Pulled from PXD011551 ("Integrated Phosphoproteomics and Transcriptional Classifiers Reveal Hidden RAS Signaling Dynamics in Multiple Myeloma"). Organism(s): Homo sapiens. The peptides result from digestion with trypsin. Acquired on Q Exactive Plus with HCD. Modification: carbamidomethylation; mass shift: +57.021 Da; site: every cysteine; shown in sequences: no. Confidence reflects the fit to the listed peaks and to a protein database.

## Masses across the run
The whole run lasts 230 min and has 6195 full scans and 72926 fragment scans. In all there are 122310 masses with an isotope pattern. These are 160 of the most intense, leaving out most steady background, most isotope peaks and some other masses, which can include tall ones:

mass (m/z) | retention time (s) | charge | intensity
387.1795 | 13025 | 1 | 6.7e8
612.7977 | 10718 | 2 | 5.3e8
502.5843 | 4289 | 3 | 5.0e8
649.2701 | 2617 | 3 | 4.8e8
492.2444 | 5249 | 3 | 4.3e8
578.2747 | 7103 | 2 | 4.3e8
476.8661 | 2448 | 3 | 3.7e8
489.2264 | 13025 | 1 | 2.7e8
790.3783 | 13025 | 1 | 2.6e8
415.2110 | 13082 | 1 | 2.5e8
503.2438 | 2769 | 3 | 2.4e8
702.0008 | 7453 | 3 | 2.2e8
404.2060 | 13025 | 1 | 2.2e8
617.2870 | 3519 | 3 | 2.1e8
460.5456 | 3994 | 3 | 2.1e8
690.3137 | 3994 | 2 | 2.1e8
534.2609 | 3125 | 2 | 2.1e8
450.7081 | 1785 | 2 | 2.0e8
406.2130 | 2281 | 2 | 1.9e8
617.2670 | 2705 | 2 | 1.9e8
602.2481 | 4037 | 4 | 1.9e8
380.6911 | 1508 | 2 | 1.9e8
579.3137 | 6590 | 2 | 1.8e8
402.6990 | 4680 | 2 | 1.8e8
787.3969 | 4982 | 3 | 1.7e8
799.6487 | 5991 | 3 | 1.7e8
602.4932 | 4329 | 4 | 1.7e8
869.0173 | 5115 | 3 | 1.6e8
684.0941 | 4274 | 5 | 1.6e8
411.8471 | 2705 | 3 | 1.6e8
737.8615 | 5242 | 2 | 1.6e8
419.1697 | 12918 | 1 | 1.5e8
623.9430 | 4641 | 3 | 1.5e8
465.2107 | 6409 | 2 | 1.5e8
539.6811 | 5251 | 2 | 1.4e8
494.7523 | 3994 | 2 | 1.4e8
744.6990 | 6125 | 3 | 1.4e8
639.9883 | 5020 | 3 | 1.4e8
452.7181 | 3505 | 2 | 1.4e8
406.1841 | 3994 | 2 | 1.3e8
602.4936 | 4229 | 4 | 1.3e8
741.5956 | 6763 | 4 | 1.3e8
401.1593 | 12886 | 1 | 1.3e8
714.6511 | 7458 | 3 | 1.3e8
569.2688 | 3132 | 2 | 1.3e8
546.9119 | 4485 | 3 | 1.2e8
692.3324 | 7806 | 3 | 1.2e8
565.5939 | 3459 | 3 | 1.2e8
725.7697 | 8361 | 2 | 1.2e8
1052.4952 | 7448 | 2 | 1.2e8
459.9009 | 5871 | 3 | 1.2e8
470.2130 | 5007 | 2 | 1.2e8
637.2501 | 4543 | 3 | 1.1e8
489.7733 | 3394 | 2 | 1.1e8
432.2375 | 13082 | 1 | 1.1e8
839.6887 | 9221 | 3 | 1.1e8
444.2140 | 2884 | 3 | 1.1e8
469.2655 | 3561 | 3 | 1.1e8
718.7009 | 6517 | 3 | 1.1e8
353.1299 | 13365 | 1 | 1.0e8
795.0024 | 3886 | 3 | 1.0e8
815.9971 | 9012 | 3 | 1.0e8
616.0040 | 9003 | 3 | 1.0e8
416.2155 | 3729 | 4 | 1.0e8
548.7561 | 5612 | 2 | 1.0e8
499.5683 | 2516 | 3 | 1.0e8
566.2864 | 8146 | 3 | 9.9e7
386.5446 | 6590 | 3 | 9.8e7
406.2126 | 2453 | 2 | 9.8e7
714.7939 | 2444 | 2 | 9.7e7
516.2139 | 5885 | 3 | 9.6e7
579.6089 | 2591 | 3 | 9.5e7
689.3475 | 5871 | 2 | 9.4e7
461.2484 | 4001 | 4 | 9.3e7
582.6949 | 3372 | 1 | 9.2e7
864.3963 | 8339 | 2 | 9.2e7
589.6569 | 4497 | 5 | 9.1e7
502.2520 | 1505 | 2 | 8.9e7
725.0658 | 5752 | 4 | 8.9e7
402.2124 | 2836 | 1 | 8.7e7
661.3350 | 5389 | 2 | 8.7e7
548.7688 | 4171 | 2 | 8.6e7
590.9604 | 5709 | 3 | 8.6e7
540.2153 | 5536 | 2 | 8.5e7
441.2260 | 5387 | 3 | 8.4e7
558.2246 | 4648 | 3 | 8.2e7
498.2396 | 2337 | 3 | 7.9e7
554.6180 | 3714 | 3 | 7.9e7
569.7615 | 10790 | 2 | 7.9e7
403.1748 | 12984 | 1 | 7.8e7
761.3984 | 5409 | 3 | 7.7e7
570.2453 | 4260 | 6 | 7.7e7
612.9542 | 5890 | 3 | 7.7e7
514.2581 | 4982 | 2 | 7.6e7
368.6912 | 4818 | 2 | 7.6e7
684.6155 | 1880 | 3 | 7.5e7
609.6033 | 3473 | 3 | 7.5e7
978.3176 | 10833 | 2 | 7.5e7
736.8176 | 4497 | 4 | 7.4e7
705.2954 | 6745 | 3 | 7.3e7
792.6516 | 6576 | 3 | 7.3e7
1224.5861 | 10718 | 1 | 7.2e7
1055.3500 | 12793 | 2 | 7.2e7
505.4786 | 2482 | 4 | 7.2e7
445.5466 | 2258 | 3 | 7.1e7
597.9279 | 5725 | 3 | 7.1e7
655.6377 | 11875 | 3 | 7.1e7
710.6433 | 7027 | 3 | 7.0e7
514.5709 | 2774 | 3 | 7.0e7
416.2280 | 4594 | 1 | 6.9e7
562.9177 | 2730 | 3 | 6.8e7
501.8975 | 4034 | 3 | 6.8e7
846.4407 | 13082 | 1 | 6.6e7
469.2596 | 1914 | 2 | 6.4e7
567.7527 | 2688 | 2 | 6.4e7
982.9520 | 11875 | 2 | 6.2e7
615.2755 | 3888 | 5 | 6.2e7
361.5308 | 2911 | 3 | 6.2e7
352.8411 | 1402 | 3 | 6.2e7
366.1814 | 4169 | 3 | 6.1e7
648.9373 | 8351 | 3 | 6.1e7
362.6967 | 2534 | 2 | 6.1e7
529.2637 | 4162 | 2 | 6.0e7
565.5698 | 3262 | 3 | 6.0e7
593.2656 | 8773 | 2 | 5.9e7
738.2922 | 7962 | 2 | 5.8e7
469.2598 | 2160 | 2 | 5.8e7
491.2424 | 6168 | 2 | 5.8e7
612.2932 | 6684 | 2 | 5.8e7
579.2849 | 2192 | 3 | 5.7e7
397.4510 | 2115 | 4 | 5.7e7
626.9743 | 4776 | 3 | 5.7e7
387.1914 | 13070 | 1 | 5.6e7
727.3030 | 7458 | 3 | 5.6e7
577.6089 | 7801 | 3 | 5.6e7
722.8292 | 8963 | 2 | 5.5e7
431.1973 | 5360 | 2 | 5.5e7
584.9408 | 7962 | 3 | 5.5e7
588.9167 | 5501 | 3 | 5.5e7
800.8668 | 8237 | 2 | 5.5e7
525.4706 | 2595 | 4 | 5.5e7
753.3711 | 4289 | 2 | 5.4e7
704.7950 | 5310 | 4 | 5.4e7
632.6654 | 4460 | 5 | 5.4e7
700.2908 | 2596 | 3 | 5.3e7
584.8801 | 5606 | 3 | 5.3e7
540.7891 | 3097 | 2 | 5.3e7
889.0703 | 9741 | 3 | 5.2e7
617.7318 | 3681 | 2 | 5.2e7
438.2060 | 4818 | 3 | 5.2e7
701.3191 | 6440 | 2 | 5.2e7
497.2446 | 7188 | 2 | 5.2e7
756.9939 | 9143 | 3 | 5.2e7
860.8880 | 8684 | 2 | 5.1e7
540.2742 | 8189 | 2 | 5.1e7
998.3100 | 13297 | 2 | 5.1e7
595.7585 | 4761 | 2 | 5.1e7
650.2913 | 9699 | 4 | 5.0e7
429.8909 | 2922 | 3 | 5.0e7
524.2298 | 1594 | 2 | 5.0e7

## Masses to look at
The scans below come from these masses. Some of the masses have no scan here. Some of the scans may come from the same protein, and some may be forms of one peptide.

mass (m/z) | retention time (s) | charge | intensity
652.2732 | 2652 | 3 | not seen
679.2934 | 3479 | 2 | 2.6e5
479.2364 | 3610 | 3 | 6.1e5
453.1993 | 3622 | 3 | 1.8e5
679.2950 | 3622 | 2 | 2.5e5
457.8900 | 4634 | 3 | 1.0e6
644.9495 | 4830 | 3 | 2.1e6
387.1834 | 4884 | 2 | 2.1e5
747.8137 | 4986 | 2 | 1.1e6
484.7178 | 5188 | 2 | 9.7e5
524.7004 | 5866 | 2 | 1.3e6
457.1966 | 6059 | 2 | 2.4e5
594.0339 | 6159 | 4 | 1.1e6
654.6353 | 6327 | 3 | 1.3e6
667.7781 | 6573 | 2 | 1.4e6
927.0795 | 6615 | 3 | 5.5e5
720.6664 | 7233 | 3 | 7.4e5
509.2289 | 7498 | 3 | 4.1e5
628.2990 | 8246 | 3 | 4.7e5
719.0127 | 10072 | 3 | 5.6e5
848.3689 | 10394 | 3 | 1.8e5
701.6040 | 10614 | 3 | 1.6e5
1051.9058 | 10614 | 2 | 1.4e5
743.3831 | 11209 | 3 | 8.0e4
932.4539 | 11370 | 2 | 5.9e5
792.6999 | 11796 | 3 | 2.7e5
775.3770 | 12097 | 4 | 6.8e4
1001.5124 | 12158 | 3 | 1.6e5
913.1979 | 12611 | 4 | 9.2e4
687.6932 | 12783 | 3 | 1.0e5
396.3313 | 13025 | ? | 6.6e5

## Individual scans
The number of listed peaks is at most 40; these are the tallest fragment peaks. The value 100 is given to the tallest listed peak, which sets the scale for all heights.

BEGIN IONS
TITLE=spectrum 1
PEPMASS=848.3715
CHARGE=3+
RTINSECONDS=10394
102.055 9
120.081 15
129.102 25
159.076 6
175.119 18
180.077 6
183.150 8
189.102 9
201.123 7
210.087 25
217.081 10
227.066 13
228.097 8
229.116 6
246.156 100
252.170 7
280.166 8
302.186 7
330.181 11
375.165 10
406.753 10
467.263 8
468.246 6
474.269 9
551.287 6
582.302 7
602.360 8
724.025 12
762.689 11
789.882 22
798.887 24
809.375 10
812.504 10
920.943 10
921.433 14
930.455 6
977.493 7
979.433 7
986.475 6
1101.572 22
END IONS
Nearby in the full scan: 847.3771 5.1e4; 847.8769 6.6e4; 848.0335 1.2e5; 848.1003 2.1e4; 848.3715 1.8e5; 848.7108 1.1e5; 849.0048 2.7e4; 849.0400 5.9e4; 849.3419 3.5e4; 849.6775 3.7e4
Fragment annotation:
120.081	immonium F
159.076	b2
175.119	y1
201.123	LD-CO internal
217.081	DT internal
228.097	b3-H3PO4
229.116	LD internal
246.156	y2
375.165	b4-H3PO4
406.753	y7(2+)
474.269	y4
582.302	y10(2+)
602.360	y5
812.504	y7
921.433	y16(2+)
986.475	y18-H3PO4(2+)
Sequences that fit:
1) ASS(+79.97)FLDTSKDCSPSS(+79.97)PLKLDAR via the M+1 peak, uncertain
2) ASSFLDTSKDCS(+79.97)PSS(+79.97)PLKLDAR via the M+1 peak, outside chance
3) ASS(+79.97)FLDTSKDCS(+79.97)PSSPLKLDAR via the M+1 peak, outside chance
4) ASS(+79.97)FLDTSKDCSPS(+79.97)SPLKLDAR via the M+1 peak, outside chance
Protein: DmX-like protein 1 (DMXL1, Q9Y485), if the peptide is right

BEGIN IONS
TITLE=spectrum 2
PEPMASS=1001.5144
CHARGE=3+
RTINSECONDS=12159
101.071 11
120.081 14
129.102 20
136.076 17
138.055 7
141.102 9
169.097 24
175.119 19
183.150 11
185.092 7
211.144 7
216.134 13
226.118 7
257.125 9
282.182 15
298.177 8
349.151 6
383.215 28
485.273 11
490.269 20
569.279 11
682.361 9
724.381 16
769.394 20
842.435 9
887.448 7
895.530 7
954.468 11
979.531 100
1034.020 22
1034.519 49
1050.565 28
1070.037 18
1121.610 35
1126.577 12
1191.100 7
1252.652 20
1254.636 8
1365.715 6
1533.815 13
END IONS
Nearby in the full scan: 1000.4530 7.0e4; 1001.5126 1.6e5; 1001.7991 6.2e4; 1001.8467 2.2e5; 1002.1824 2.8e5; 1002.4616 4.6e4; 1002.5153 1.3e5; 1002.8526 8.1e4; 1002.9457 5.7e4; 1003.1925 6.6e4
Fragment annotation:
101.071	immonium Q
136.076	immonium Y
141.102	PA-CO internal
169.097	PA internal
175.119	y1
183.150	PL-CO internal
185.092	PS internal
211.144	PL internal
216.134	b2
226.118	QP internal
257.125	QQ internal
282.182	PAL internal
298.177	PSL internal
349.151	GYQ internal
383.215	y3
485.273	b5-H3PO4
490.269	y9(2+)
569.279	y5
682.361	y6
769.394	y7
895.530	b9-H3PO4
979.531	y9
1050.565	y10
1121.610	y11
1252.652	y12
1365.715	y13
1533.815	y15
Sequences that fit:
1) SKSLS(+79.97)PSLLGYQQPALMAAPLSLADAHR, favoured
2) SKS(+79.97)LSPSLLGYQQPALMAAPLSLADAHR, outside chance
3) SKSLSPS(+79.97)LLGYQQPALMAAPLSLADAHR, outside chance
Protein: Nuclear factor of activated T-cells, cytoplasmic 2 (NFATC2, Q13469)

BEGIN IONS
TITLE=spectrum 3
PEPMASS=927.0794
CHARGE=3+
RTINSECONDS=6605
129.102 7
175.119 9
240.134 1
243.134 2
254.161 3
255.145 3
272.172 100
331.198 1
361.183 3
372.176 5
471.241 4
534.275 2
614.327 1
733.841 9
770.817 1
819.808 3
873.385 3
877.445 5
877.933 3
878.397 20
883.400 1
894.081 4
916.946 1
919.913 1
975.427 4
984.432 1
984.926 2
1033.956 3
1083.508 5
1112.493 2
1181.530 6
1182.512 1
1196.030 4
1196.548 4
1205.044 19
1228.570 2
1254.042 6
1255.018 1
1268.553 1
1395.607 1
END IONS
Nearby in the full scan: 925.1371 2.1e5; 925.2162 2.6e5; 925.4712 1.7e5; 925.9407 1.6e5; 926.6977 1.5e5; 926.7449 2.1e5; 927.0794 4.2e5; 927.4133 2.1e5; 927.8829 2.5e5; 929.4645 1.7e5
Fragment annotation:
175.119	y1
254.161	y2-H2O
255.145	y2-NH3
272.172	y2
614.327	y6
894.081	precursor-H3PO4(3+)
919.913	b17-H3PO4(2+)
975.427	b9
984.432	b18-H3PO4(2+)
984.926	b18-H3PO4(2+)+i
1033.956	b19-H3PO4(2+)
1083.508	b20-H3PO4(2+)
1112.493	b10
1181.530	b11-H2O
1182.512	b11-NH3
1205.044	b23-H3PO4(2+)
1254.042	b23(2+)
1395.607	y12
Sequences that fit:
1) SESGTDLREHSPSES(+79.97)EKEVVGADPR via the M+1 peak, uncertain
2) SESGTDLREHS(+79.97)PSESEKEVVGADPR via the M+1 peak, outside chance
3) SESGTDLREHSPS(+79.97)ESEKEVVGADPR via the M+1 peak, outside chance
Protein: Transcriptional repressor NF-X1 (NFX1, Q12986)

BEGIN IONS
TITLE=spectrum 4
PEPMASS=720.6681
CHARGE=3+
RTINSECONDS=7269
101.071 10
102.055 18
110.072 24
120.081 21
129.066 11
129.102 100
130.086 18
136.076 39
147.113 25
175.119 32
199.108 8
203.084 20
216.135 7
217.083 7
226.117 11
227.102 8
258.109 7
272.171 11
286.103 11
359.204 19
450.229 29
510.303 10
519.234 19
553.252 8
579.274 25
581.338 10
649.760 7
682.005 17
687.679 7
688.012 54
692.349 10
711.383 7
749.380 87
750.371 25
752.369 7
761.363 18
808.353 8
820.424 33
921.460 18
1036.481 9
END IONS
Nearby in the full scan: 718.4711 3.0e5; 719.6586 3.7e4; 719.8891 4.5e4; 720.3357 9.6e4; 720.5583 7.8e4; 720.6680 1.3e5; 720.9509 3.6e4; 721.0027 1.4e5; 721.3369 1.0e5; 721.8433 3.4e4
Fragment annotation:
101.071	immonium Q
102.055	immonium E
129.066	AG internal
175.119	y1
217.083	DT internal
258.109	EQ internal
450.229	y4
510.303	b5-H3PO4
519.234	b9(2+)
553.252	y11-H2O(2+)
579.274	y5
581.338	b6-H3PO4
688.012	precursor-H3PO4(3+)
692.349	y6
749.380	y7
808.353	b7
820.424	y8
921.460	y9
1036.481	y10
Sequences that fit:
1) KAQS(+79.97)LAEQTSDTAGLESSTR, secure
Protein: Transcriptional repressor NF-X1 (NFX1, Q12986)

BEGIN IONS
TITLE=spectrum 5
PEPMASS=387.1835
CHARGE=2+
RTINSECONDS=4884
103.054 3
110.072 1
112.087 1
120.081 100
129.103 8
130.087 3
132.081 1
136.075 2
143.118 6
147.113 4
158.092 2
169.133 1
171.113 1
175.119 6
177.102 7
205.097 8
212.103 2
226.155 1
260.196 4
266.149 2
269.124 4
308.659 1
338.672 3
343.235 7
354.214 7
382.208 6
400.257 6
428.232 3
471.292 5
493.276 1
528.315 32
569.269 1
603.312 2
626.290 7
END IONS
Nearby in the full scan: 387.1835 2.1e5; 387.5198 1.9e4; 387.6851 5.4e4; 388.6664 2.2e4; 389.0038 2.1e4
Fragment annotation:
120.081	immonium F
129.103	y1-H2O
130.087	y1-NH3
147.113	y1
177.102	a2
205.097	b2
260.196	y2
343.235	y3-H3PO4
400.257	y4-H3PO4
471.292	y5-H3PO4
528.315	y6-H3PO4
569.269	y5
626.290	y6
Sequences that fit:
1) FGAGT(+79.97)LK, secure
Protein: Rab-like protein 3 (RABL3, Q5HYI8)

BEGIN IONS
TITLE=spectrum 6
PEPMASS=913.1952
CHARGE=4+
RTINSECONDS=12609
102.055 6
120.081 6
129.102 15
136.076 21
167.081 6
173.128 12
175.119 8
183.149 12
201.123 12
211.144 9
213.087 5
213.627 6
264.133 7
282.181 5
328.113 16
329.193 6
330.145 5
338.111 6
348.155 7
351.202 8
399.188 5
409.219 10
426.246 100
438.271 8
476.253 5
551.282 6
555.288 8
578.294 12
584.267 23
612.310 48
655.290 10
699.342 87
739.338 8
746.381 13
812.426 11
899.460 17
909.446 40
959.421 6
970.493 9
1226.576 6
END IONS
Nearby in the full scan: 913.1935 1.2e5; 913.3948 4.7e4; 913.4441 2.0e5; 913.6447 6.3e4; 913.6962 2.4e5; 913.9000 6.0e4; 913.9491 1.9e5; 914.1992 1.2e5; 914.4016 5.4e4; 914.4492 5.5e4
Fragment annotation:
102.055	immonium E
136.076	immonium Y
173.128	SL-CO internal
175.119	y1
183.149	PL-CO internal
201.123	SL internal
211.144	PL internal
213.087	PD internal
213.627	y4(2+)
282.181	PLA internal
328.113	PDD internal
329.193	y3
330.145	PYS-H2O internal
338.111	b3
348.155	PYS internal
409.219	y4-NH3
426.246	y4
476.253	KPYS internal
555.288	y5
578.294	b7-H3PO4
612.310	y6
655.290	PDDVLD internal
699.342	y7
746.381	b9-H3PO4
812.426	y8
899.460	y9
909.446	b10-H3PO4
970.493	y10
Sequences that fit:
1) VAS(+79.97)PPSGPAYPDDVLDYGLKPYSPLASLSGEPPGR, probable
Protein: Nuclear factor of activated T-cells, cytoplasmic 2 (NFATC2, Q13469)

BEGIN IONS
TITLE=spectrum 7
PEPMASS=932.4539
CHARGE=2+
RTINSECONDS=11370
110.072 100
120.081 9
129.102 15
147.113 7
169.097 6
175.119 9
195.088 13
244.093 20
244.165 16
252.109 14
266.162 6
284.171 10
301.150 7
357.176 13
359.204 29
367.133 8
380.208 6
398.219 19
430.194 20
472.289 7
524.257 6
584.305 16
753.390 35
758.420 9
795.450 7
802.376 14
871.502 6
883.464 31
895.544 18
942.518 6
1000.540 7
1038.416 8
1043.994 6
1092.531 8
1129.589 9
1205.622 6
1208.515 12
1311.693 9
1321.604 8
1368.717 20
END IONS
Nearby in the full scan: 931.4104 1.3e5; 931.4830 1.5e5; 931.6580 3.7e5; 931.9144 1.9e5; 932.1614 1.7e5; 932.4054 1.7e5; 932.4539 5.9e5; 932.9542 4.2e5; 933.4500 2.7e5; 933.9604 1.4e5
Fragment annotation:
110.072	immonium H
120.081	immonium F
175.119	y1
195.088	HG internal
359.204	y3
380.208	b3-H2O
398.219	b3
472.289	y4
524.257	b5-H3PO4
753.390	y14-H3PO4(2+)
758.420	y7
802.376	y14(2+)
871.502	y8
883.464	precursor-H3PO4(2+)
1000.540	y9
1129.589	y10
1311.693	y12-H3PO4
1368.717	y13-H3PO4
Sequences that fit:
1) LFHGS(+79.97)LEELSQALPSR, secure
Protein: Rho GTPase-activating protein 9 (ARHGAP9, Q9BRR9)

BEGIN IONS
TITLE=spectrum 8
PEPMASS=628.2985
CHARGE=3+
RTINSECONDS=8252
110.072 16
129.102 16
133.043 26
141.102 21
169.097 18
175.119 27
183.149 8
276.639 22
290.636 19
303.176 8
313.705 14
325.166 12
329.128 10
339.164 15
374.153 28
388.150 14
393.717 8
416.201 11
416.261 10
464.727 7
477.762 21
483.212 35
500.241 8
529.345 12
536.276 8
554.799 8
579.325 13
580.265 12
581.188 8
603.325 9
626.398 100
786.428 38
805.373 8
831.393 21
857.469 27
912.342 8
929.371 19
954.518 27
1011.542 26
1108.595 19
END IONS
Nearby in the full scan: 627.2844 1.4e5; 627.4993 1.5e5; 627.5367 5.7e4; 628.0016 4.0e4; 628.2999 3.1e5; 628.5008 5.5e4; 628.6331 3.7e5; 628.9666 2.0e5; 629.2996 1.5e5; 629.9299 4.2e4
Fragment annotation:
133.043	a1
141.102	PA-CO internal
169.097	PA internal
175.119	y1
290.636	b5-H3PO4(2+)
303.176	y2
313.705	y5(2+)
329.128	PAC internal
339.164	b6-H3PO4(2+)
388.150	b6(2+)
393.717	y6(2+)
416.201	b8-H3PO4(2+)
416.261	y3
464.727	b9-H3PO4(2+)
477.762	y8(2+)
483.212	b4-H3PO4
500.241	b10-H3PO4(2+)
529.345	y4
554.799	y10(2+)
580.265	b5-H3PO4
581.188	b4
603.325	y11(2+)
626.398	y5
786.428	y6
831.393	b8-H3PO4
857.469	y7
912.342	b8-NH3
929.371	b8
954.518	y8
1011.542	y9
1108.595	y10
Sequences that fit:
1) CPRS(+79.97)PPPGPACPLLQR, secure
Protein: Rho GTPase-activating protein 9 (ARHGAP9, Q9BRR9)

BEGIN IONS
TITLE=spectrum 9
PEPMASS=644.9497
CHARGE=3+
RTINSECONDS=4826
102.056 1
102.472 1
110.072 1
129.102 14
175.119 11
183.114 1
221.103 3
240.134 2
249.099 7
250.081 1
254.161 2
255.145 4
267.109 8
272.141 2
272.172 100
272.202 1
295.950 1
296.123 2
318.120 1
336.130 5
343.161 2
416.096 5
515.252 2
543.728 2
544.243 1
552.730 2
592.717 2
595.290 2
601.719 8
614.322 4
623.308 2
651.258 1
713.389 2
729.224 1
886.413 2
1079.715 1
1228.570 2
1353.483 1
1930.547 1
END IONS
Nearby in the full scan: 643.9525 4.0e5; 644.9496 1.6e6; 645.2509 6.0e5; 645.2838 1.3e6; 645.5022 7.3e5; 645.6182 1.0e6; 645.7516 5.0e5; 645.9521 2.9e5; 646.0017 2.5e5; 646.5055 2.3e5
Fragment annotation:
102.056	a1
110.072	immonium H
175.119	y1
249.099	b2-H2O
254.161	y2-H2O
255.145	y2-NH3
267.109	b2
272.172	y2
336.130	b3-H3PO4
343.161	VGAD internal
416.096	b3-H2O
515.252	y5
601.719	b10-H2O(2+)
614.322	y6
651.258	b11-H2O(2+)
713.389	y7
729.224	b6-H2O
Sequences that fit:
1) EHS(+79.97)PSESEKEVVGADPR, probable
Protein: Transcriptional repressor NF-X1 (NFX1, Q12986)

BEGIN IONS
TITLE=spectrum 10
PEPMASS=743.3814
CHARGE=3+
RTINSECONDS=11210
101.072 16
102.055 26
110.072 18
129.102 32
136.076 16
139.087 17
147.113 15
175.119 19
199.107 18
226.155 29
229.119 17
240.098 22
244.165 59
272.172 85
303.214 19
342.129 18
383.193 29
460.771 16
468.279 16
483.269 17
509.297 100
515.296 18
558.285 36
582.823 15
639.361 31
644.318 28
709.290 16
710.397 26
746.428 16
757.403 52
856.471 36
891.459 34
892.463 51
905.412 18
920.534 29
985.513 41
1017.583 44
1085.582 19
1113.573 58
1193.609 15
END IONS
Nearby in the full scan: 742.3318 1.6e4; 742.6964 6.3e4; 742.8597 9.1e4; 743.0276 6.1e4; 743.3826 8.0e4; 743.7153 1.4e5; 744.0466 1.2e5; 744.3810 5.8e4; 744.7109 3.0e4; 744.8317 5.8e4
Fragment annotation:
101.072	immonium Q
102.055	immonium E
175.119	y1
229.119	VE internal
272.172	y2
460.771	y10-H3PO4(2+)
483.269	y5-H3PO4
509.297	y11-H3PO4(2+)
558.285	y11(2+)
639.361	y7-H3PO4
644.318	b6
710.397	y8-H3PO4
757.403	b7
856.471	b8
920.534	y10-H3PO4
985.513	b9
1017.583	y11-H3PO4
1085.582	a10
1113.573	b10
1193.609	b11-NH3
Sequences that fit:
1) MRDAGLLVEQPPLAGVAAS(+79.97)PR, secure
Protein: Nuclear factor of activated T-cells, cytoplasmic 2 (NFATC2, Q13469)

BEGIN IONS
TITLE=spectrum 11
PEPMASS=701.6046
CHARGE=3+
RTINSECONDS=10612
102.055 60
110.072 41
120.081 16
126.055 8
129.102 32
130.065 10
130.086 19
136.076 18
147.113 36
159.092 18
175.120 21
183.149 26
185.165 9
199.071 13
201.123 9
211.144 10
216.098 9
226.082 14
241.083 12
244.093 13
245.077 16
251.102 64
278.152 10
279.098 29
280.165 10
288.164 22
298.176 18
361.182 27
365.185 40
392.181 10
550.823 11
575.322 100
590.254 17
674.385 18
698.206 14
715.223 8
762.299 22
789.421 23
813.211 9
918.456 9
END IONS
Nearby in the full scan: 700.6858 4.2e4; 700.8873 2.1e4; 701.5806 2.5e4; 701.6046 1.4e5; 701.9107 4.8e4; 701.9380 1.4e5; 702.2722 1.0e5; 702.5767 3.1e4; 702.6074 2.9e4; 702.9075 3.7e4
Fragment annotation:
102.055	immonium E
129.102	y1-H2O
130.086	y1-NH3
147.113	y1
159.092	immonium W
278.152	y2
280.165	PIS-H2O internal
288.164	y5(2+)
298.176	PIS internal
365.185	y3
575.322	y5
674.385	y6
715.223	b6-H3PO4
789.421	y7
813.211	b6
918.456	y8
Sequences that fit:
1) WDS(+79.97)DNDEENEDVPISMK, secure
Protein: DmX-like protein 1 (DMXL1, Q9Y485)

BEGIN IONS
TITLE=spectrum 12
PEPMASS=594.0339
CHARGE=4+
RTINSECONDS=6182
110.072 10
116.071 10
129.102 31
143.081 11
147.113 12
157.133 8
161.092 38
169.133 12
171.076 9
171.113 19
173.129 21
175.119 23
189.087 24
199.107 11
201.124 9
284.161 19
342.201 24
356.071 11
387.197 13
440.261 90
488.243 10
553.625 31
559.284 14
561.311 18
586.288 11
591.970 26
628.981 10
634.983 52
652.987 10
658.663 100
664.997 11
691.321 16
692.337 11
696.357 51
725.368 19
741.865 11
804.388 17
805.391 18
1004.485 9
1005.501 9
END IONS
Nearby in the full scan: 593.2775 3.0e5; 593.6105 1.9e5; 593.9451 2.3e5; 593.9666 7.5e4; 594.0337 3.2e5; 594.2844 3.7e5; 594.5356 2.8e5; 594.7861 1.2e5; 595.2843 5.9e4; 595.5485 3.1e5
Fragment annotation:
110.072	immonium H
161.092	a2
171.076	b2-H2O
175.119	y1
189.087	b2
284.161	b3-H2O
342.201	y6(2+)
440.261	y8(2+)
586.288	y15(3+)
691.321	y18(3+)
Sequences that fit:
1) TSLAEDSCLGRHS(+79.97)PVPRPASR, uncertain
2) TSLAEDS(+79.97)CLGRHSPVPRPASR, outside chance
Protein: Nuclear factor of activated T-cells, cytoplasmic 2 (NFATC2, Q13469), if the peptide is right

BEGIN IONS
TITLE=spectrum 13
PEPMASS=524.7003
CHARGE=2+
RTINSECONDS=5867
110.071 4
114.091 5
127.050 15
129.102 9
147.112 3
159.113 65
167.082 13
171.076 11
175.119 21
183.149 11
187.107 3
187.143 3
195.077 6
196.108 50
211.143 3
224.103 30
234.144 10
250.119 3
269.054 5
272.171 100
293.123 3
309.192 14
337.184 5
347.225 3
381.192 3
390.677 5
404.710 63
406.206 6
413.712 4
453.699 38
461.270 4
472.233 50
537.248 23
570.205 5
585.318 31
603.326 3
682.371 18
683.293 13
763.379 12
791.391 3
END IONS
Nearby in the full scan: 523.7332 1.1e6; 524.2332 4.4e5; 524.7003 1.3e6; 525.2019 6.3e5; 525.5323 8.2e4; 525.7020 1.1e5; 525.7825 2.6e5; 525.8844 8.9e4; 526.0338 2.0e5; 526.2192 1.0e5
Fragment annotation:
171.076	b2-H3PO4
175.119	y1
269.054	b2
272.171	y2
390.677	y6(2+)
472.233	y4-H3PO4
570.205	y4
585.318	y5-H3PO4
682.371	y6-H3PO4
683.293	y5
Sequences that fit:
1) TS(+79.97)PIMS(+79.97)PR, favoured
2) T(+79.97)SPIMS(+79.97)PR, outside chance
Protein: Nuclear factor of activated T-cells, cytoplasmic 2 (NFATC2, Q13469)

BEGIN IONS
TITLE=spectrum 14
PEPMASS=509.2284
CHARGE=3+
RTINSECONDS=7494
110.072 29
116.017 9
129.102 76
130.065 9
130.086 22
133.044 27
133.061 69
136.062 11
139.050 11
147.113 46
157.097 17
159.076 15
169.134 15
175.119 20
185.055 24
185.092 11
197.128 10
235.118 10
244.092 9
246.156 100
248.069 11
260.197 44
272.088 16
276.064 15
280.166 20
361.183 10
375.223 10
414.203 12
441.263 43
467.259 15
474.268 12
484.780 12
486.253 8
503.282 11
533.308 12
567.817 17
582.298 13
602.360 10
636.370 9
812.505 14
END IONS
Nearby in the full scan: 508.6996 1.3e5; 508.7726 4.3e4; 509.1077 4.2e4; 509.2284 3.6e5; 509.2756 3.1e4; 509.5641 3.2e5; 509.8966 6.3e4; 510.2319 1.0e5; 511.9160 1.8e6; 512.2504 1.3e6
Fragment annotation:
133.044	immonium C(cam)
175.119	y1
246.156	y2
248.069	a2
276.064	b2
361.183	y3
441.263	y8-H3PO4(2+)
474.268	y4
484.780	y9-H3PO4(2+)
533.308	y10-H3PO4(2+)
582.298	y10(2+)
602.360	y5
812.505	y7
Sequences that fit:
1) DCSPSS(+79.97)PLKLDAR, probable
Protein: DmX-like protein 1 (DMXL1, Q9Y485)

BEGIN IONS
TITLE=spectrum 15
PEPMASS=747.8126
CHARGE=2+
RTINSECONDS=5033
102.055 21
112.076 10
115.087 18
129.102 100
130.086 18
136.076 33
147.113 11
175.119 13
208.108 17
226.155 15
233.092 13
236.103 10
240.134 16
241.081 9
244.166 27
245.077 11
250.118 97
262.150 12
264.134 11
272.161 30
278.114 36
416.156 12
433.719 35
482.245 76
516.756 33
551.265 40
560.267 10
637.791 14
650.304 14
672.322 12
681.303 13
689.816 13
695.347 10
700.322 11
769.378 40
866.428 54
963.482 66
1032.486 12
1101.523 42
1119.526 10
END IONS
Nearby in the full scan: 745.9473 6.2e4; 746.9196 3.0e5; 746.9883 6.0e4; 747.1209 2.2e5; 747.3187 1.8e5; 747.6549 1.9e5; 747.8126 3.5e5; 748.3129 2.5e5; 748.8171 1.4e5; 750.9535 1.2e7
Fragment annotation:
136.076	immonium Y
175.119	y1
250.118	a2
262.150	y2
278.114	b2
433.719	y7(2+)
482.245	y8(2+)
516.756	y9-H3PO4(2+)
560.267	y10-H3PO4(2+)
672.322	y5
769.378	y6
866.428	y7
963.482	y8
1119.526	y10-H3PO4
Sequences that fit:
1) NYSS(+79.97)PPPCHLSR, secure
Protein: Transcriptional repressor NF-X1 (NFX1, Q12986)

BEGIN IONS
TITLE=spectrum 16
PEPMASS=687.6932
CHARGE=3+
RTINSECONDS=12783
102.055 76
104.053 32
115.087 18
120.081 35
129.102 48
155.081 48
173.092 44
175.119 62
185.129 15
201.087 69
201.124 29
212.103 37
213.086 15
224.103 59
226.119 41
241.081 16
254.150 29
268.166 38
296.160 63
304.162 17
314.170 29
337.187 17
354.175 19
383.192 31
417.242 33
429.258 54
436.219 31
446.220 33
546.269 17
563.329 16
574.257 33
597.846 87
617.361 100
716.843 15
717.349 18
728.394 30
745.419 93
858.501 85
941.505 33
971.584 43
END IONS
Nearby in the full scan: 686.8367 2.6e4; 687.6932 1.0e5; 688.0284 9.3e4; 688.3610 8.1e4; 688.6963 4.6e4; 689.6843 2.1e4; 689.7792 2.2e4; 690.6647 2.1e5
Fragment annotation:
102.055	a1
155.081	PG internal
173.092	a2
175.119	y1
185.129	AL internal
201.087	b2
201.124	SL internal
268.166	PGL internal
296.160	b3-H2O
304.162	y2
314.170	b3
417.242	y3
563.329	y10(2+)
597.846	y11-H3PO4(2+)
617.361	y5
728.394	y6-NH3
745.419	y6
858.501	y7
971.584	y8
Sequences that fit:
1) EALASLPSS(+79.97)PGLLQSLLER, probable
2) EALASLPS(+79.97)SPGLLQSLLER, outside chance
Protein: Lysine-specific demethylase 5C (KDM5C, P41229)

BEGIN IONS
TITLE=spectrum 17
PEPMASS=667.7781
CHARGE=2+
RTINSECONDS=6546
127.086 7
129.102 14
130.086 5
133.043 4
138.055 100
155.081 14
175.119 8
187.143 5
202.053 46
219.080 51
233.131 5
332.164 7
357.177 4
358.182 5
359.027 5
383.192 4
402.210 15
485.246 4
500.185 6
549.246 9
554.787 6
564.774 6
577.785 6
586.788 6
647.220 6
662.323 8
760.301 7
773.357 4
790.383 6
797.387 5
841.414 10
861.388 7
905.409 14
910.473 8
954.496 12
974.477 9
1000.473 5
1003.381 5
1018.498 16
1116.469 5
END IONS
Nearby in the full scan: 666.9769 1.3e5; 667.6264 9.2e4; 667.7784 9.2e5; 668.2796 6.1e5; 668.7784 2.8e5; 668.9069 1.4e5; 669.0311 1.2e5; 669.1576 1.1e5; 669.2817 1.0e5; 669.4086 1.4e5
Fragment annotation:
155.081	b2-CH4SO
175.119	y1
219.080	b2
332.164	b3
357.177	LDQ internal
383.192	b4-CH4SO
402.210	y4-H3PO4
500.185	y4
549.246	y5-H3PO4
647.220	y5
662.323	y6-H3PO4
760.301	y6
790.383	y7-H3PO4
905.409	y8-H3PO4
1003.381	y8
1018.498	y9-H3PO4
1116.469	y9
Sequences that fit:
1) AM(+15.99)LDQLM(+15.99)GTS(+79.97)R, favoured
2) AM(+15.99)LDQLM(+15.99)GT(+79.97)SR, outside chance
Protein: Putative RNA-binding protein Luc7-like 2 (LUC7L2, Q9Y383)

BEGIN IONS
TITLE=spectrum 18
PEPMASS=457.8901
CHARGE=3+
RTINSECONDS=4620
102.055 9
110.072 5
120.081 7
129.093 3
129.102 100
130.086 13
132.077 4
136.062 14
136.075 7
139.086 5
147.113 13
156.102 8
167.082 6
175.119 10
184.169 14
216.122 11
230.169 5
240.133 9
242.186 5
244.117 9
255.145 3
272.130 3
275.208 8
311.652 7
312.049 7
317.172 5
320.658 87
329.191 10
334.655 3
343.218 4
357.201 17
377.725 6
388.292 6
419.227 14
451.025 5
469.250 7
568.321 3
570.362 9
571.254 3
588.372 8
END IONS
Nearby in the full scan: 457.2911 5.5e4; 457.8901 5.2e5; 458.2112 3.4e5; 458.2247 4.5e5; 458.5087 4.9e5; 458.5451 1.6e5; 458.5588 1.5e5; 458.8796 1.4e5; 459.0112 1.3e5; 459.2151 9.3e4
Fragment annotation:
102.055	a1
120.081	immonium F
129.102	y1-H2O
130.086	y1-NH3
147.113	y1
230.169	y4(2+)
240.133	b2-H2O
275.208	y2
343.218	y6(2+)
377.725	y7-H3PO4(2+)
388.292	y3
570.362	y5-H2O
588.372	y5
Sequences that fit:
1) EKDFS(+79.97)PEALKK, secure
Protein: Eukaryotic translation initiation factor 3 subunit H (EIF3H, O15372)

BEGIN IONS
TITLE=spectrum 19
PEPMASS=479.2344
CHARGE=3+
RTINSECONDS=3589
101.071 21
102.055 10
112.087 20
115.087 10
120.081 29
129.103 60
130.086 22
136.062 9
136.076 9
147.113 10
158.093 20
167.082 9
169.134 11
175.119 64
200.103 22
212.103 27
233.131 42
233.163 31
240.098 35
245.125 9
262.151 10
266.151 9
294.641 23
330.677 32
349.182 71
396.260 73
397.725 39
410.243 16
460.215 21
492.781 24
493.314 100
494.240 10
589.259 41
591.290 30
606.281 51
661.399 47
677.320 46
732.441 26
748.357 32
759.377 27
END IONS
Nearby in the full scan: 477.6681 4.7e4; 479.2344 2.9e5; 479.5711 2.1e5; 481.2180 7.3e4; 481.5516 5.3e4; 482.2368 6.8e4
Fragment annotation:
101.071	immonium Q
102.055	immonium E
112.087	immonium R-NH3
158.093	y1-NH3
175.119	y1
200.103	AQ internal
245.125	y2-NH3
262.151	y2
266.151	PPA internal
294.641	y5-H2O(2+)
349.182	y3
396.260	b4-H3PO4
460.215	y4-H2O
493.314	b5-H3PO4
494.240	b4
589.259	y5-NH3
591.290	b5
606.281	y5
661.399	b7-H3PO4
677.320	y6
732.441	b8-H3PO4
748.357	y7
759.377	b7
Sequences that fit:
1) KLAT(+79.97)PPAAQESSR, secure
Protein: Helicase ARIP4 (RAD54L2, Q9Y4B4)

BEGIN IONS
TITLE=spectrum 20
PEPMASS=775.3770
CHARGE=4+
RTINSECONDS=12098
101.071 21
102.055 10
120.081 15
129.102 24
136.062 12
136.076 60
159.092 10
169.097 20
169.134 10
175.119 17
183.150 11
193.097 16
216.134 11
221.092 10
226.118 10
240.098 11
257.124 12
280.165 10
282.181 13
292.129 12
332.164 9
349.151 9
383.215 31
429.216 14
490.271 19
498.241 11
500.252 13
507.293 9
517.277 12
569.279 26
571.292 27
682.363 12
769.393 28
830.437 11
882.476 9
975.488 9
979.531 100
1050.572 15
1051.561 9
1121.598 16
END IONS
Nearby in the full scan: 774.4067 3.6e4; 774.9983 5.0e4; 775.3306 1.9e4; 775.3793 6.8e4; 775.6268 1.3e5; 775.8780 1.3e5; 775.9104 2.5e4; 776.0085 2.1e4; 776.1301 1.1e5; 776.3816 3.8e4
Fragment annotation:
101.071	immonium Q
136.076	immonium Y
169.097	PA internal
175.119	y1
193.097	GY-CO internal
216.134	b2
221.092	GY internal
226.118	QP internal
257.124	QQ internal
282.181	PAL internal
292.129	b5(2+)
332.164	ALM(+15.99) internal
349.151	GYQ internal
383.215	y3
429.216	PALM(+15.99) internal
490.271	y9(2+)
498.241	y4
500.252	PALM(+15.99)A internal
517.277	y15(3+)
569.279	y5
571.292	PALM(+15.99)AA internal
682.363	y6
769.393	y7
830.437	y16-H2O(2+)
882.476	y8
975.488	b9-H3PO4
979.531	y9
1050.572	y10
1121.598	y11
Sequences that fit:
1) SKSLS(+79.97)PS(+79.97)LLGYQQPALM(+15.99)AAPLSLADAHR, uncertain
2) SKS(+79.97)LS(+79.97)PSLLGYQQPALM(+15.99)AAPLSLADAHR, outside chance
3) SKS(+79.97)LSPS(+79.97)LLGYQQPALM(+15.99)AAPLSLADAHR, outside chance
4) SKSLS(+79.97)PSLLGY(+79.97)QQPALM(+15.99)AAPLSLADAHR, outside chance
Protein: Nuclear factor of activated T-cells, cytoplasmic 2 (NFATC2, Q13469)

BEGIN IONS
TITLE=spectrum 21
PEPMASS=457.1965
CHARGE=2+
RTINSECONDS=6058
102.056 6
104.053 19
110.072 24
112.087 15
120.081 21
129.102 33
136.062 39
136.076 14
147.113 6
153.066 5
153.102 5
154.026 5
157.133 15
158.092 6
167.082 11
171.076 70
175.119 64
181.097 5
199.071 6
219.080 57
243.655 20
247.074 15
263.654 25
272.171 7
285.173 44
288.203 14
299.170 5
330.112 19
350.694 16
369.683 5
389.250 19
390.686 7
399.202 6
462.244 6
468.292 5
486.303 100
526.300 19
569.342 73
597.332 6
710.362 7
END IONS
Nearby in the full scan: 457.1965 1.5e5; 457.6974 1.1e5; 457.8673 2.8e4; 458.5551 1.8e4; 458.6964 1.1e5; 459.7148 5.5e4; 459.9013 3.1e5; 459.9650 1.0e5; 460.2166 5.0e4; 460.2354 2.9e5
Fragment annotation:
104.053	immonium M
112.087	immonium R-NH3
158.092	y1-NH3
175.119	y1
219.080	a2
243.655	y4(2+)
247.074	b2
285.173	y5-H3PO4(2+)
288.203	y2
330.112	b3-H3PO4
350.694	y6-H3PO4(2+)
389.250	y3
468.292	y4-H2O
486.303	y4
569.342	y5-H3PO4
Sequences that fit:
1) DMT(+79.97)PTIR, secure
Protein: Receptor-binding cancer antigen expressed on SiSo cells (EBAG9, O00559)

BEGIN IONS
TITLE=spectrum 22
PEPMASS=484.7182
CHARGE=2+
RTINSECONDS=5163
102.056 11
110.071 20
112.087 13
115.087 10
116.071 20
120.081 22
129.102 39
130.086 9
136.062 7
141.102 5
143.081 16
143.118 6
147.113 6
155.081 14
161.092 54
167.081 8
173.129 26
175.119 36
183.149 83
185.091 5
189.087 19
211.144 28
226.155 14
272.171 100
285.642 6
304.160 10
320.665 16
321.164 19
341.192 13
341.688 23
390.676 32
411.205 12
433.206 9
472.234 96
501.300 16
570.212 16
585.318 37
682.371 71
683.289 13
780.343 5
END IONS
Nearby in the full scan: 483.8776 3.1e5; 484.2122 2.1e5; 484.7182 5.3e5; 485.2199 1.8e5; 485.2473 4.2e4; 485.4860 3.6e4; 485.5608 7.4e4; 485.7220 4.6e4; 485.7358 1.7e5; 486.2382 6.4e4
Fragment annotation:
112.087	immonium R-NH3
161.092	a2
167.081	SP-H2O internal
175.119	y1
183.149	PI-CO internal
185.091	SP internal
189.087	b2
211.144	PI internal
272.171	y2
341.192	y3-H3PO4
341.688	y6-H3PO4(2+)
390.676	y6(2+)
472.234	y4-H3PO4
570.212	y4
585.318	y5-H3PO4
682.371	y6-H3PO4
683.289	y5
780.343	y6
Sequences that fit:
1) TSPIMS(+79.97)PR, secure
Protein: Nuclear factor of activated T-cells, cytoplasmic 2 (NFATC2, Q13469)

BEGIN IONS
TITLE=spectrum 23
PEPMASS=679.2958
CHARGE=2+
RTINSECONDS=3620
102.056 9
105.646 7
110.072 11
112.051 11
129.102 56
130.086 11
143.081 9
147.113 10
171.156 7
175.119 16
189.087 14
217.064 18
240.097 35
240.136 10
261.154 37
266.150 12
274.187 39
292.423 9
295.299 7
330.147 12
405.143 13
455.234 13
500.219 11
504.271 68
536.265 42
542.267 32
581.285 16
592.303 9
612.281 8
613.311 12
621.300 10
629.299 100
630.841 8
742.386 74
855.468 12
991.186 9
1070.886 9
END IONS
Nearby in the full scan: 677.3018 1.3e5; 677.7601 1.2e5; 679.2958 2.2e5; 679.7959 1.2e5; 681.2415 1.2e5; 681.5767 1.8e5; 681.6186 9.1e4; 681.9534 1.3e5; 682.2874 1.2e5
Fragment annotation:
110.072	immonium H
129.102	y1-H2O
130.086	y1-NH3
147.113	y1
189.087	b2
261.154	y2
405.143	b4-H3PO4
455.234	y4
536.265	y10-H3PO4(2+)
542.267	y5
629.299	y6
742.386	y7
855.468	y8
Sequences that fit:
1) STS(+79.97)M(+15.99)LISSGHNK, secure
Protein: DmX-like protein 1 (DMXL1, Q9Y485)

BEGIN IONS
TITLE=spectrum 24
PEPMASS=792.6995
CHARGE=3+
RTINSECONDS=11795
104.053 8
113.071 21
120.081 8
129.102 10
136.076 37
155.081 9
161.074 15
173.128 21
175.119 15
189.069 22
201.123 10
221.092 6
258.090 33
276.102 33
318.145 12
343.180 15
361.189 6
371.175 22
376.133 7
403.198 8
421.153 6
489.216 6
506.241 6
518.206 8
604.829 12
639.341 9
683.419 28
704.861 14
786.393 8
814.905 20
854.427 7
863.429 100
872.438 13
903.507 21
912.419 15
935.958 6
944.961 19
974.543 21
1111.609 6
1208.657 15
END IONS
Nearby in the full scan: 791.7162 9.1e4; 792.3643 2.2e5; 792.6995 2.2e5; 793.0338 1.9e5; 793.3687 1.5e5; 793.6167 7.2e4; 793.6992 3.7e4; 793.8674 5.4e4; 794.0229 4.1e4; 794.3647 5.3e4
Fragment annotation:
104.053	immonium M
136.076	immonium Y
155.081	PG internal
161.074	a2
173.128	SI-CO internal
175.119	y1
189.069	b2
201.123	SI internal
221.092	GY internal
258.090	b3-H2O
276.102	b3
318.145	YPG internal
371.175	b4-H2O
604.829	y12(2+)
639.341	y13-H3PO4(2+)
683.419	y7
704.861	y14-H3PO4(2+)
786.393	y15-H3PO4(2+)
814.905	y16-H3PO4(2+)
863.429	y17-H3PO4(2+)
903.507	y9
912.419	y17(2+)
944.961	y18-H3PO4(2+)
974.543	y10
1111.609	y11
1208.657	y12
Sequences that fit:
1) GMSIYPGYMS(+79.97)PHAGYPAGGLLR via the M+1 peak, secure
Protein: Helicase ARIP4 (RAD54L2, Q9Y4B4)

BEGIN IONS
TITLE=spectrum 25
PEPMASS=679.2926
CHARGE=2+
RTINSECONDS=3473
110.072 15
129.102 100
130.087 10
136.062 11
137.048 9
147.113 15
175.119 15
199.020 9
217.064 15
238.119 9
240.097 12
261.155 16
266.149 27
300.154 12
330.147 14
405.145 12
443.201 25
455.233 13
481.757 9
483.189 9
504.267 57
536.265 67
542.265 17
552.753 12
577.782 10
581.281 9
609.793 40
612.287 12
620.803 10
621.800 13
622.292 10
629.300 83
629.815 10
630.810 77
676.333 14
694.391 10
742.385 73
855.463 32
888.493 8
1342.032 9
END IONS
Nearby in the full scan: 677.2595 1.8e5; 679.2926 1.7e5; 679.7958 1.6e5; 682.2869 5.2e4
Same precursor as scan 23, but 2 min earlier. The peaks in common include scan 23's y1, y2, y4, y5, y6, y7 and y8.
Fragment annotation:
110.072	immonium H
129.102	y1-H2O
130.087	y1-NH3
147.113	y1
261.155	y2
405.145	b4-H3PO4
455.233	y4
536.265	y10-H3PO4(2+)
542.265	y5
629.300	y6
742.385	y7
855.463	y8
Sequences that fit:
1) STS(+79.97)M(+15.99)LISSGHNK, probable
2) S(+79.97)TSM(+15.99)LISSGHNK, outside chance
Protein: DmX-like protein 1 (DMXL1, Q9Y485)

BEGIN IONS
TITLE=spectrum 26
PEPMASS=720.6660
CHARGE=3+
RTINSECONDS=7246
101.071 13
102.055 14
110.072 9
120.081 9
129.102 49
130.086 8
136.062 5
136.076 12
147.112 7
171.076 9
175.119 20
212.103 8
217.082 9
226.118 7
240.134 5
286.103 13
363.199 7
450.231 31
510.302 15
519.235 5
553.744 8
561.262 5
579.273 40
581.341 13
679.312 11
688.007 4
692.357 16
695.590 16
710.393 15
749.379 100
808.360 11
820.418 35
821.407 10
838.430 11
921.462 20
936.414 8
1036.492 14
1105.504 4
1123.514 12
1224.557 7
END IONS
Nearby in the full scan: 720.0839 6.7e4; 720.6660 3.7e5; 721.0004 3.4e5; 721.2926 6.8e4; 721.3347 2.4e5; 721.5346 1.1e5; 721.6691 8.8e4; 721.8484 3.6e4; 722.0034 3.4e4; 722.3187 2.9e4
Same precursor as scan 4 and at about the same time. Shared peaks include that scan's y1, y4, y5, y6, y7, y8, y9 and y10.
Fragment annotation:
101.071	immonium Q
102.055	immonium E
175.119	y1
217.082	DT internal
363.199	y3
450.231	y4
510.302	b5-H3PO4
519.235	b9(2+)
553.744	b10-H2O(2+)
561.262	y5-H2O
579.273	y5
581.341	b6-H3PO4
679.312	b6
688.007	precursor-H3PO4(3+)
692.357	y6
749.379	y7
808.360	b7
820.418	y8
921.462	y9
936.414	b8
1036.492	y10
1105.504	y11-H2O
1123.514	y11
1224.557	y12
Sequences that fit:
1) KAQS(+79.97)LAEQTSDTAGLESSTR, secure
Protein: Transcriptional repressor NF-X1 (NFX1, Q12986)

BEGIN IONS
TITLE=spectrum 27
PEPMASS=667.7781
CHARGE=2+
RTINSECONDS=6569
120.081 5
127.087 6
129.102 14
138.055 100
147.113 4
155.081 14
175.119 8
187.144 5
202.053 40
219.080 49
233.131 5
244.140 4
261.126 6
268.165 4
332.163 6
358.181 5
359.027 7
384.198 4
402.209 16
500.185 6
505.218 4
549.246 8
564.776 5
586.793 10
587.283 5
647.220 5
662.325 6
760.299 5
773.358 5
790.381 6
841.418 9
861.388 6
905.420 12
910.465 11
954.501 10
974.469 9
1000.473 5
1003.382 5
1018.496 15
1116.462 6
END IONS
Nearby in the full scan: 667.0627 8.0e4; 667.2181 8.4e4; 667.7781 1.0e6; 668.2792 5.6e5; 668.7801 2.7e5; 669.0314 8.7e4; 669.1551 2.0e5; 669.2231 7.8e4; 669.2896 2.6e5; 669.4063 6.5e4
Fragment annotation:
155.081	b2-CH4SO
175.119	y1
219.080	b2
244.140	y2-H3PO4
268.165	b3-CH4SO
332.163	b3
402.209	y4-H3PO4
500.185	y4
549.246	y5-H3PO4
647.220	y5
662.325	y6-H3PO4
760.299	y6
790.381	y7-H3PO4
905.420	y8-H3PO4
1003.382	y8
1018.496	y9-H3PO4
1116.462	y9
Sequences that fit:
1) AM(+15.99)LDQLM(+15.99)GTS(+79.97)R, probable
Protein: Putative RNA-binding protein Luc7-like 2 (LUC7L2, Q9Y383)

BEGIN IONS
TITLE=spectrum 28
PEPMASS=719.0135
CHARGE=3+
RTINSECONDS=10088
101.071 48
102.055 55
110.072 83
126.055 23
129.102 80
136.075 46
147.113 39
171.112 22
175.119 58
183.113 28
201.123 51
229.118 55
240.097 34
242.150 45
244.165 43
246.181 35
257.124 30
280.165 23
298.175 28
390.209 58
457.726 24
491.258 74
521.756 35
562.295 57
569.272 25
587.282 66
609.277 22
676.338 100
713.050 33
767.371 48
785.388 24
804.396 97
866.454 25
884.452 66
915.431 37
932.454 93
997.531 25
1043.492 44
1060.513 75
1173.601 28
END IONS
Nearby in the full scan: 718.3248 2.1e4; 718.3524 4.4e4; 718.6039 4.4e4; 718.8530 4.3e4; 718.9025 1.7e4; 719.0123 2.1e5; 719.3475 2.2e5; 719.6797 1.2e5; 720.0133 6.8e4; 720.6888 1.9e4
Fragment annotation:
101.071	immonium Q
136.075	immonium Y
175.119	y1
183.113	b2-H2O
201.123	b2
242.150	IQ internal
257.124	QQ internal
280.165	b3-H2O
298.175	b3
390.209	y3
457.726	y8-H2O(2+)
491.258	y4
521.756	y9-H2O(2+)
562.295	y5
587.282	b6-H3PO4
676.338	y6
785.388	b8-H3PO4
804.396	y7
884.452	b9-H3PO4
915.431	y8-NH3
932.454	y8
997.531	b10-H3PO4
1043.492	y9-NH3
1060.513	y9
1173.601	y10
Sequences that fit:
1) LSPGS(+79.97)YPTVIQQQNATSQR, favoured
2) LS(+79.97)PGSYPTVIQQQNATSQR, outside chance
3) LSPGSYPT(+79.97)VIQQQNATSQR, outside chance
Protein: Nuclear factor of activated T-cells, cytoplasmic 2 (NFATC2, Q13469)

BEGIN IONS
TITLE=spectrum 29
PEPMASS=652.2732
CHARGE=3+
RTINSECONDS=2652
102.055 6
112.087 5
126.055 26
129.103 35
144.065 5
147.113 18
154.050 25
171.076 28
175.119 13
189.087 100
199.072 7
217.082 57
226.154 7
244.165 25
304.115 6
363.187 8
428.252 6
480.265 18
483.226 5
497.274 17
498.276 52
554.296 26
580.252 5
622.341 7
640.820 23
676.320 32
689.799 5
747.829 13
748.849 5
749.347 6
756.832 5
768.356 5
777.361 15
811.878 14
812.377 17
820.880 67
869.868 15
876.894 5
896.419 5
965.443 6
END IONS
Fragment annotation:
102.055	immonium E
112.087	immonium R-NH3
129.103	y1-H2O
147.113	y1
189.087	a2
199.072	b2-H2O
217.082	b2
304.115	b3
363.187	y3
580.252	y15(3+)
640.820	y11-H3PO4(2+)
676.320	y6
689.799	y11(2+)
747.829	b14-H3PO4(2+)
748.849	y13-H3PO4(2+)
749.347	y13-H3PO4(2+)+i
777.361	y14-H3PO4(2+)
820.880	y15-H3PO4(2+)
869.868	y15(2+)
Sequences that fit:
1) SESGTDLREHS(+79.97)PSESEK, probable
Protein: Transcriptional repressor NF-X1 (NFX1, Q12986)

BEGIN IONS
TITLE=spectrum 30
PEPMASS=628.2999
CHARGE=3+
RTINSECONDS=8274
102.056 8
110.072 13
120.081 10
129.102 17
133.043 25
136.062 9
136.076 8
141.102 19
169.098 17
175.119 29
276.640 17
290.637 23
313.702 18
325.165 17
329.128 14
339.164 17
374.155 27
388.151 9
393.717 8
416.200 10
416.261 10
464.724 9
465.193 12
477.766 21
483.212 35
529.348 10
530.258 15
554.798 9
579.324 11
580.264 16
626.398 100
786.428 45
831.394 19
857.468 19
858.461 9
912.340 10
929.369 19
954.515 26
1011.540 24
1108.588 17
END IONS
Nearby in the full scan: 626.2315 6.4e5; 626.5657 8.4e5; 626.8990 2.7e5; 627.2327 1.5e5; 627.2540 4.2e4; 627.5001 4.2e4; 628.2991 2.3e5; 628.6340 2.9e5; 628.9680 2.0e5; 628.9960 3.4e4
The same precursor as scan 8 and at about the same time. Recurring here: that scan's y6, y6(2+), y7, y8, y8(2+), y9, y10 and y10(2+).
Fragment annotation:
133.043	a1
141.102	PA-CO internal
169.098	PA internal
175.119	y1
290.637	b5-H3PO4(2+)
313.702	y5(2+)
329.128	PAC internal
339.164	b6-H3PO4(2+)
388.151	b6(2+)
393.717	y6(2+)
416.200	b8-H3PO4(2+)
416.261	y3
464.724	b9-H3PO4(2+)
465.193	b8(2+)
477.766	y8(2+)
483.212	b4-H3PO4
529.348	y4
554.798	y10(2+)
580.264	b5-H3PO4
626.398	y5
786.428	y6
831.394	b8-H3PO4
857.468	y7
912.340	b8-NH3
929.369	b8
954.515	y8
1011.540	y9
1108.588	y10
Sequences that fit:
1) CPRS(+79.97)PPPGPACPLLQR, secure
Protein: Rho GTPase-activating protein 9 (ARHGAP9, Q9BRR9)

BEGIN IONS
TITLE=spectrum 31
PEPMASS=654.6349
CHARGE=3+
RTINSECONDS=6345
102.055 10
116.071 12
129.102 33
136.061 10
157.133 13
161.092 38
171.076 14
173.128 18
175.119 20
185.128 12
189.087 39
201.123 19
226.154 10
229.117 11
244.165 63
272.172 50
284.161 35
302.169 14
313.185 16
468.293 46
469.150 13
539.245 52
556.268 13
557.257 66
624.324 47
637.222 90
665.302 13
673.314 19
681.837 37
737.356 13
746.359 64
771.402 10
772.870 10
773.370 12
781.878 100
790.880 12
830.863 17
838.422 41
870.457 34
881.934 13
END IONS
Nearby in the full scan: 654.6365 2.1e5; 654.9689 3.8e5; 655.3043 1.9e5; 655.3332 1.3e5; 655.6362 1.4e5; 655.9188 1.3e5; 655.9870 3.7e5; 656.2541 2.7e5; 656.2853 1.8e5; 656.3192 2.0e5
Fragment annotation:
102.055	immonium E
157.133	LA-CO internal
161.092	a2
171.076	b2-H2O
173.128	SL-CO internal
175.119	y1
185.128	LA internal
189.087	b2
201.123	SL internal
272.172	y2
284.161	b3-H2O
302.169	b3
468.293	y4
624.324	y11-H3PO4(2+)
673.314	y11(2+)
681.837	y12-H3PO4(2+)
746.359	y13-H3PO4(2+)
781.878	y14-H3PO4(2+)
830.863	y14(2+)
838.422	y15-H3PO4(2+)
881.934	y16-H3PO4(2+)
Sequences that fit:
1) TSLAEDSCLGRHS(+79.97)PVPR, favoured
2) TSLAEDS(+79.97)CLGRHSPVPR, outside chance
Protein: Nuclear factor of activated T-cells, cytoplasmic 2 (NFATC2, Q13469)

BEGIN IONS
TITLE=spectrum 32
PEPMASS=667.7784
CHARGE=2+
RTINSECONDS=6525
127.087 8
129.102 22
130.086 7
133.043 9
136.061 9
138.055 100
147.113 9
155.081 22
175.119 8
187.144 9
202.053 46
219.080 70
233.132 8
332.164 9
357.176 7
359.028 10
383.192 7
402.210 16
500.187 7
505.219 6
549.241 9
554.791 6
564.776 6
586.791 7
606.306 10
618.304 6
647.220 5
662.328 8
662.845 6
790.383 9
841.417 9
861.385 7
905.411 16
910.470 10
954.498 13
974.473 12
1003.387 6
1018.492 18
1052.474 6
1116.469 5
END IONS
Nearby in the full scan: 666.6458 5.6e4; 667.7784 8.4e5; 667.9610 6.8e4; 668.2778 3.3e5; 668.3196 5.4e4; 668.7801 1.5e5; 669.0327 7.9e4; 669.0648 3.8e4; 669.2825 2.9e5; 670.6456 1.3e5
The same precursor as scan 27. Shared peaks include that scan's b2, b3, y1, y4, y5, y8 and y9.
Fragment annotation:
155.081	b2-CH4SO
175.119	y1
219.080	b2
332.164	b3
357.176	LDQ internal
383.192	b4-CH4SO
402.210	y4-H3PO4
500.187	y4
549.241	y5-H3PO4
647.220	y5
662.328	y6-H3PO4
790.383	y7-H3PO4
905.411	y8-H3PO4
1003.387	y8
1018.492	y9-H3PO4
1052.474	y9-CH4SO
1116.469	y9
Sequences that fit:
1) AM(+15.99)LDQLM(+15.99)GTS(+79.97)R, favoured
2) AM(+15.99)LDQLM(+15.99)GT(+79.97)SR, outside chance
Protein: Putative RNA-binding protein Luc7-like 2 (LUC7L2, Q9Y383)

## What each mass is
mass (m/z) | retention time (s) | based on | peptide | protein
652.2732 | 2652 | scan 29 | SESGTDLREHS(+79.97)PSESEK | NFX1
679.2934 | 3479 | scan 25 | STS(+79.97)M(+15.99)LISSGHNK (site uncertain) | DMXL1
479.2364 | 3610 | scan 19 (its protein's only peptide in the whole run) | KLAT(+79.97)PPAAQESSR | RAD54L2 (rests on one peptide)
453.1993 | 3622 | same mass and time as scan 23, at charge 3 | STS(+79.97)M(+15.99)LISSGHNK | DMXL1
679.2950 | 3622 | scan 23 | STS(+79.97)M(+15.99)LISSGHNK | DMXL1
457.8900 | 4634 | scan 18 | EKDFS(+79.97)PEALKK | EIF3H
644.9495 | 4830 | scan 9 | EHS(+79.97)PSESEKEVVGADPR | NFX1
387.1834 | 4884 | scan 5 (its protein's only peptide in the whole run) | FGAGT(+79.97)LK | RABL3 (rests on one peptide)
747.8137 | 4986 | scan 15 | NYSS(+79.97)PPPCHLSR | NFX1
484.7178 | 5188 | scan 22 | TSPIMS(+79.97)PR | NFATC2
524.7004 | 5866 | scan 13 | TS(+79.97)PIMS(+79.97)PR (site uncertain) | NFATC2
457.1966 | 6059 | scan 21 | DMT(+79.97)PTIR | EBAG9
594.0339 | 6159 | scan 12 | TSLAEDSCLGRHS(+79.97)PVPRPASR (uncertain) | NFATC2, if the peptide is right
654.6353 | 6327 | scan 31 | TSLAEDSCLGRHS(+79.97)PVPR (site uncertain) | NFATC2
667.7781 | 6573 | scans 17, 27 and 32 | AM(+15.99)LDQLM(+15.99)GTS(+79.97)R | LUC7L2
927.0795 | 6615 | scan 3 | SESGTDLREHSPSES(+79.97)EKEVVGADPR via the M+1 peak (site uncertain) | NFX1
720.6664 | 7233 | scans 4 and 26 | KAQS(+79.97)LAEQTSDTAGLESSTR | NFX1
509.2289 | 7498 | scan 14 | DCSPSS(+79.97)PLKLDAR | DMXL1
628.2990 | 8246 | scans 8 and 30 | CPRS(+79.97)PPPGPACPLLQR | ARHGAP9
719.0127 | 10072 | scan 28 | LSPGS(+79.97)YPTVIQQQNATSQR (site uncertain) | NFATC2
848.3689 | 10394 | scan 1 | ASS(+79.97)FLDTSKDCSPSS(+79.97)PLKLDAR via the M+1 peak (only a guess) | DMXL1, if the peptide is right
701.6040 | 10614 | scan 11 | WDS(+79.97)DNDEENEDVPISMK | DMXL1
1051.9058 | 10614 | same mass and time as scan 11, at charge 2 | WDS(+79.97)DNDEENEDVPISMK | DMXL1
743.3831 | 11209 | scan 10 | MRDAGLLVEQPPLAGVAAS(+79.97)PR | NFATC2
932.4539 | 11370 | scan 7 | LFHGS(+79.97)LEELSQALPSR | ARHGAP9
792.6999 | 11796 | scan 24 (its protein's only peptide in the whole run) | GMSIYPGYMS(+79.97)PHAGYPAGGLLR via the M+1 peak | RAD54L2 (rests on one peptide)
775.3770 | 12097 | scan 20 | SKSLS(+79.97)PS(+79.97)LLGYQQPALM(+15.99)AAPLSLADAHR (site uncertain) | NFATC2
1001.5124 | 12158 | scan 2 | SKSLS(+79.97)PSLLGYQQPALMAAPLSLADAHR (site uncertain) | NFATC2
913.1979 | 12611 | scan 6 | VAS(+79.97)PPSGPAYPDDVLDYGLKPYSPLASLSGEPPGR | NFATC2
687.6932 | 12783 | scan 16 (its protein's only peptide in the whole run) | EALASLPSS(+79.97)PGLLQSLLER (site uncertain) | KDM5C (rests on one peptide)
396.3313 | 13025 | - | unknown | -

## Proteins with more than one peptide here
- Scans 2, 6, 10, 13, 20, 22, 28 and 31: 6 peptides of Nuclear factor of activated T-cells, cytoplasmic 2 (NFATC2, Q13469). These scans cover residues 51-85, 130-150, 216-240, 755-782 and 855-873 of its 925 residues. Scan 12 may belong here too.
- Scans 3, 4, 9, 15, 26 and 29: 5 peptides of Transcriptional repressor NF-X1 (NFX1, Q12986). These scans cover residues 47-58 and 120-164 of its 1120 residues.
- Scans 7, 8 and 30: 2 peptides of Rho GTPase-activating protein 9 (ARHGAP9, Q9BRR9). These scans cover residues 109-124 and 200-215 of its 750 residues.
- Scans 11, 14, 23 and 25: 3 peptides of DmX-like protein 1 (DMXL1, Q9Y485). These scans cover residues 572-583, 1903-1915 and 1968-1984 of its 3027 residues. Scan 1 may belong here too.
- Scans 19 and 24: 2 peptides of Helicase ARIP4 (RAD54L2, Q9Y4B4). These scans cover residues 1257-1269 and 1412-1433 of its 1467 residues.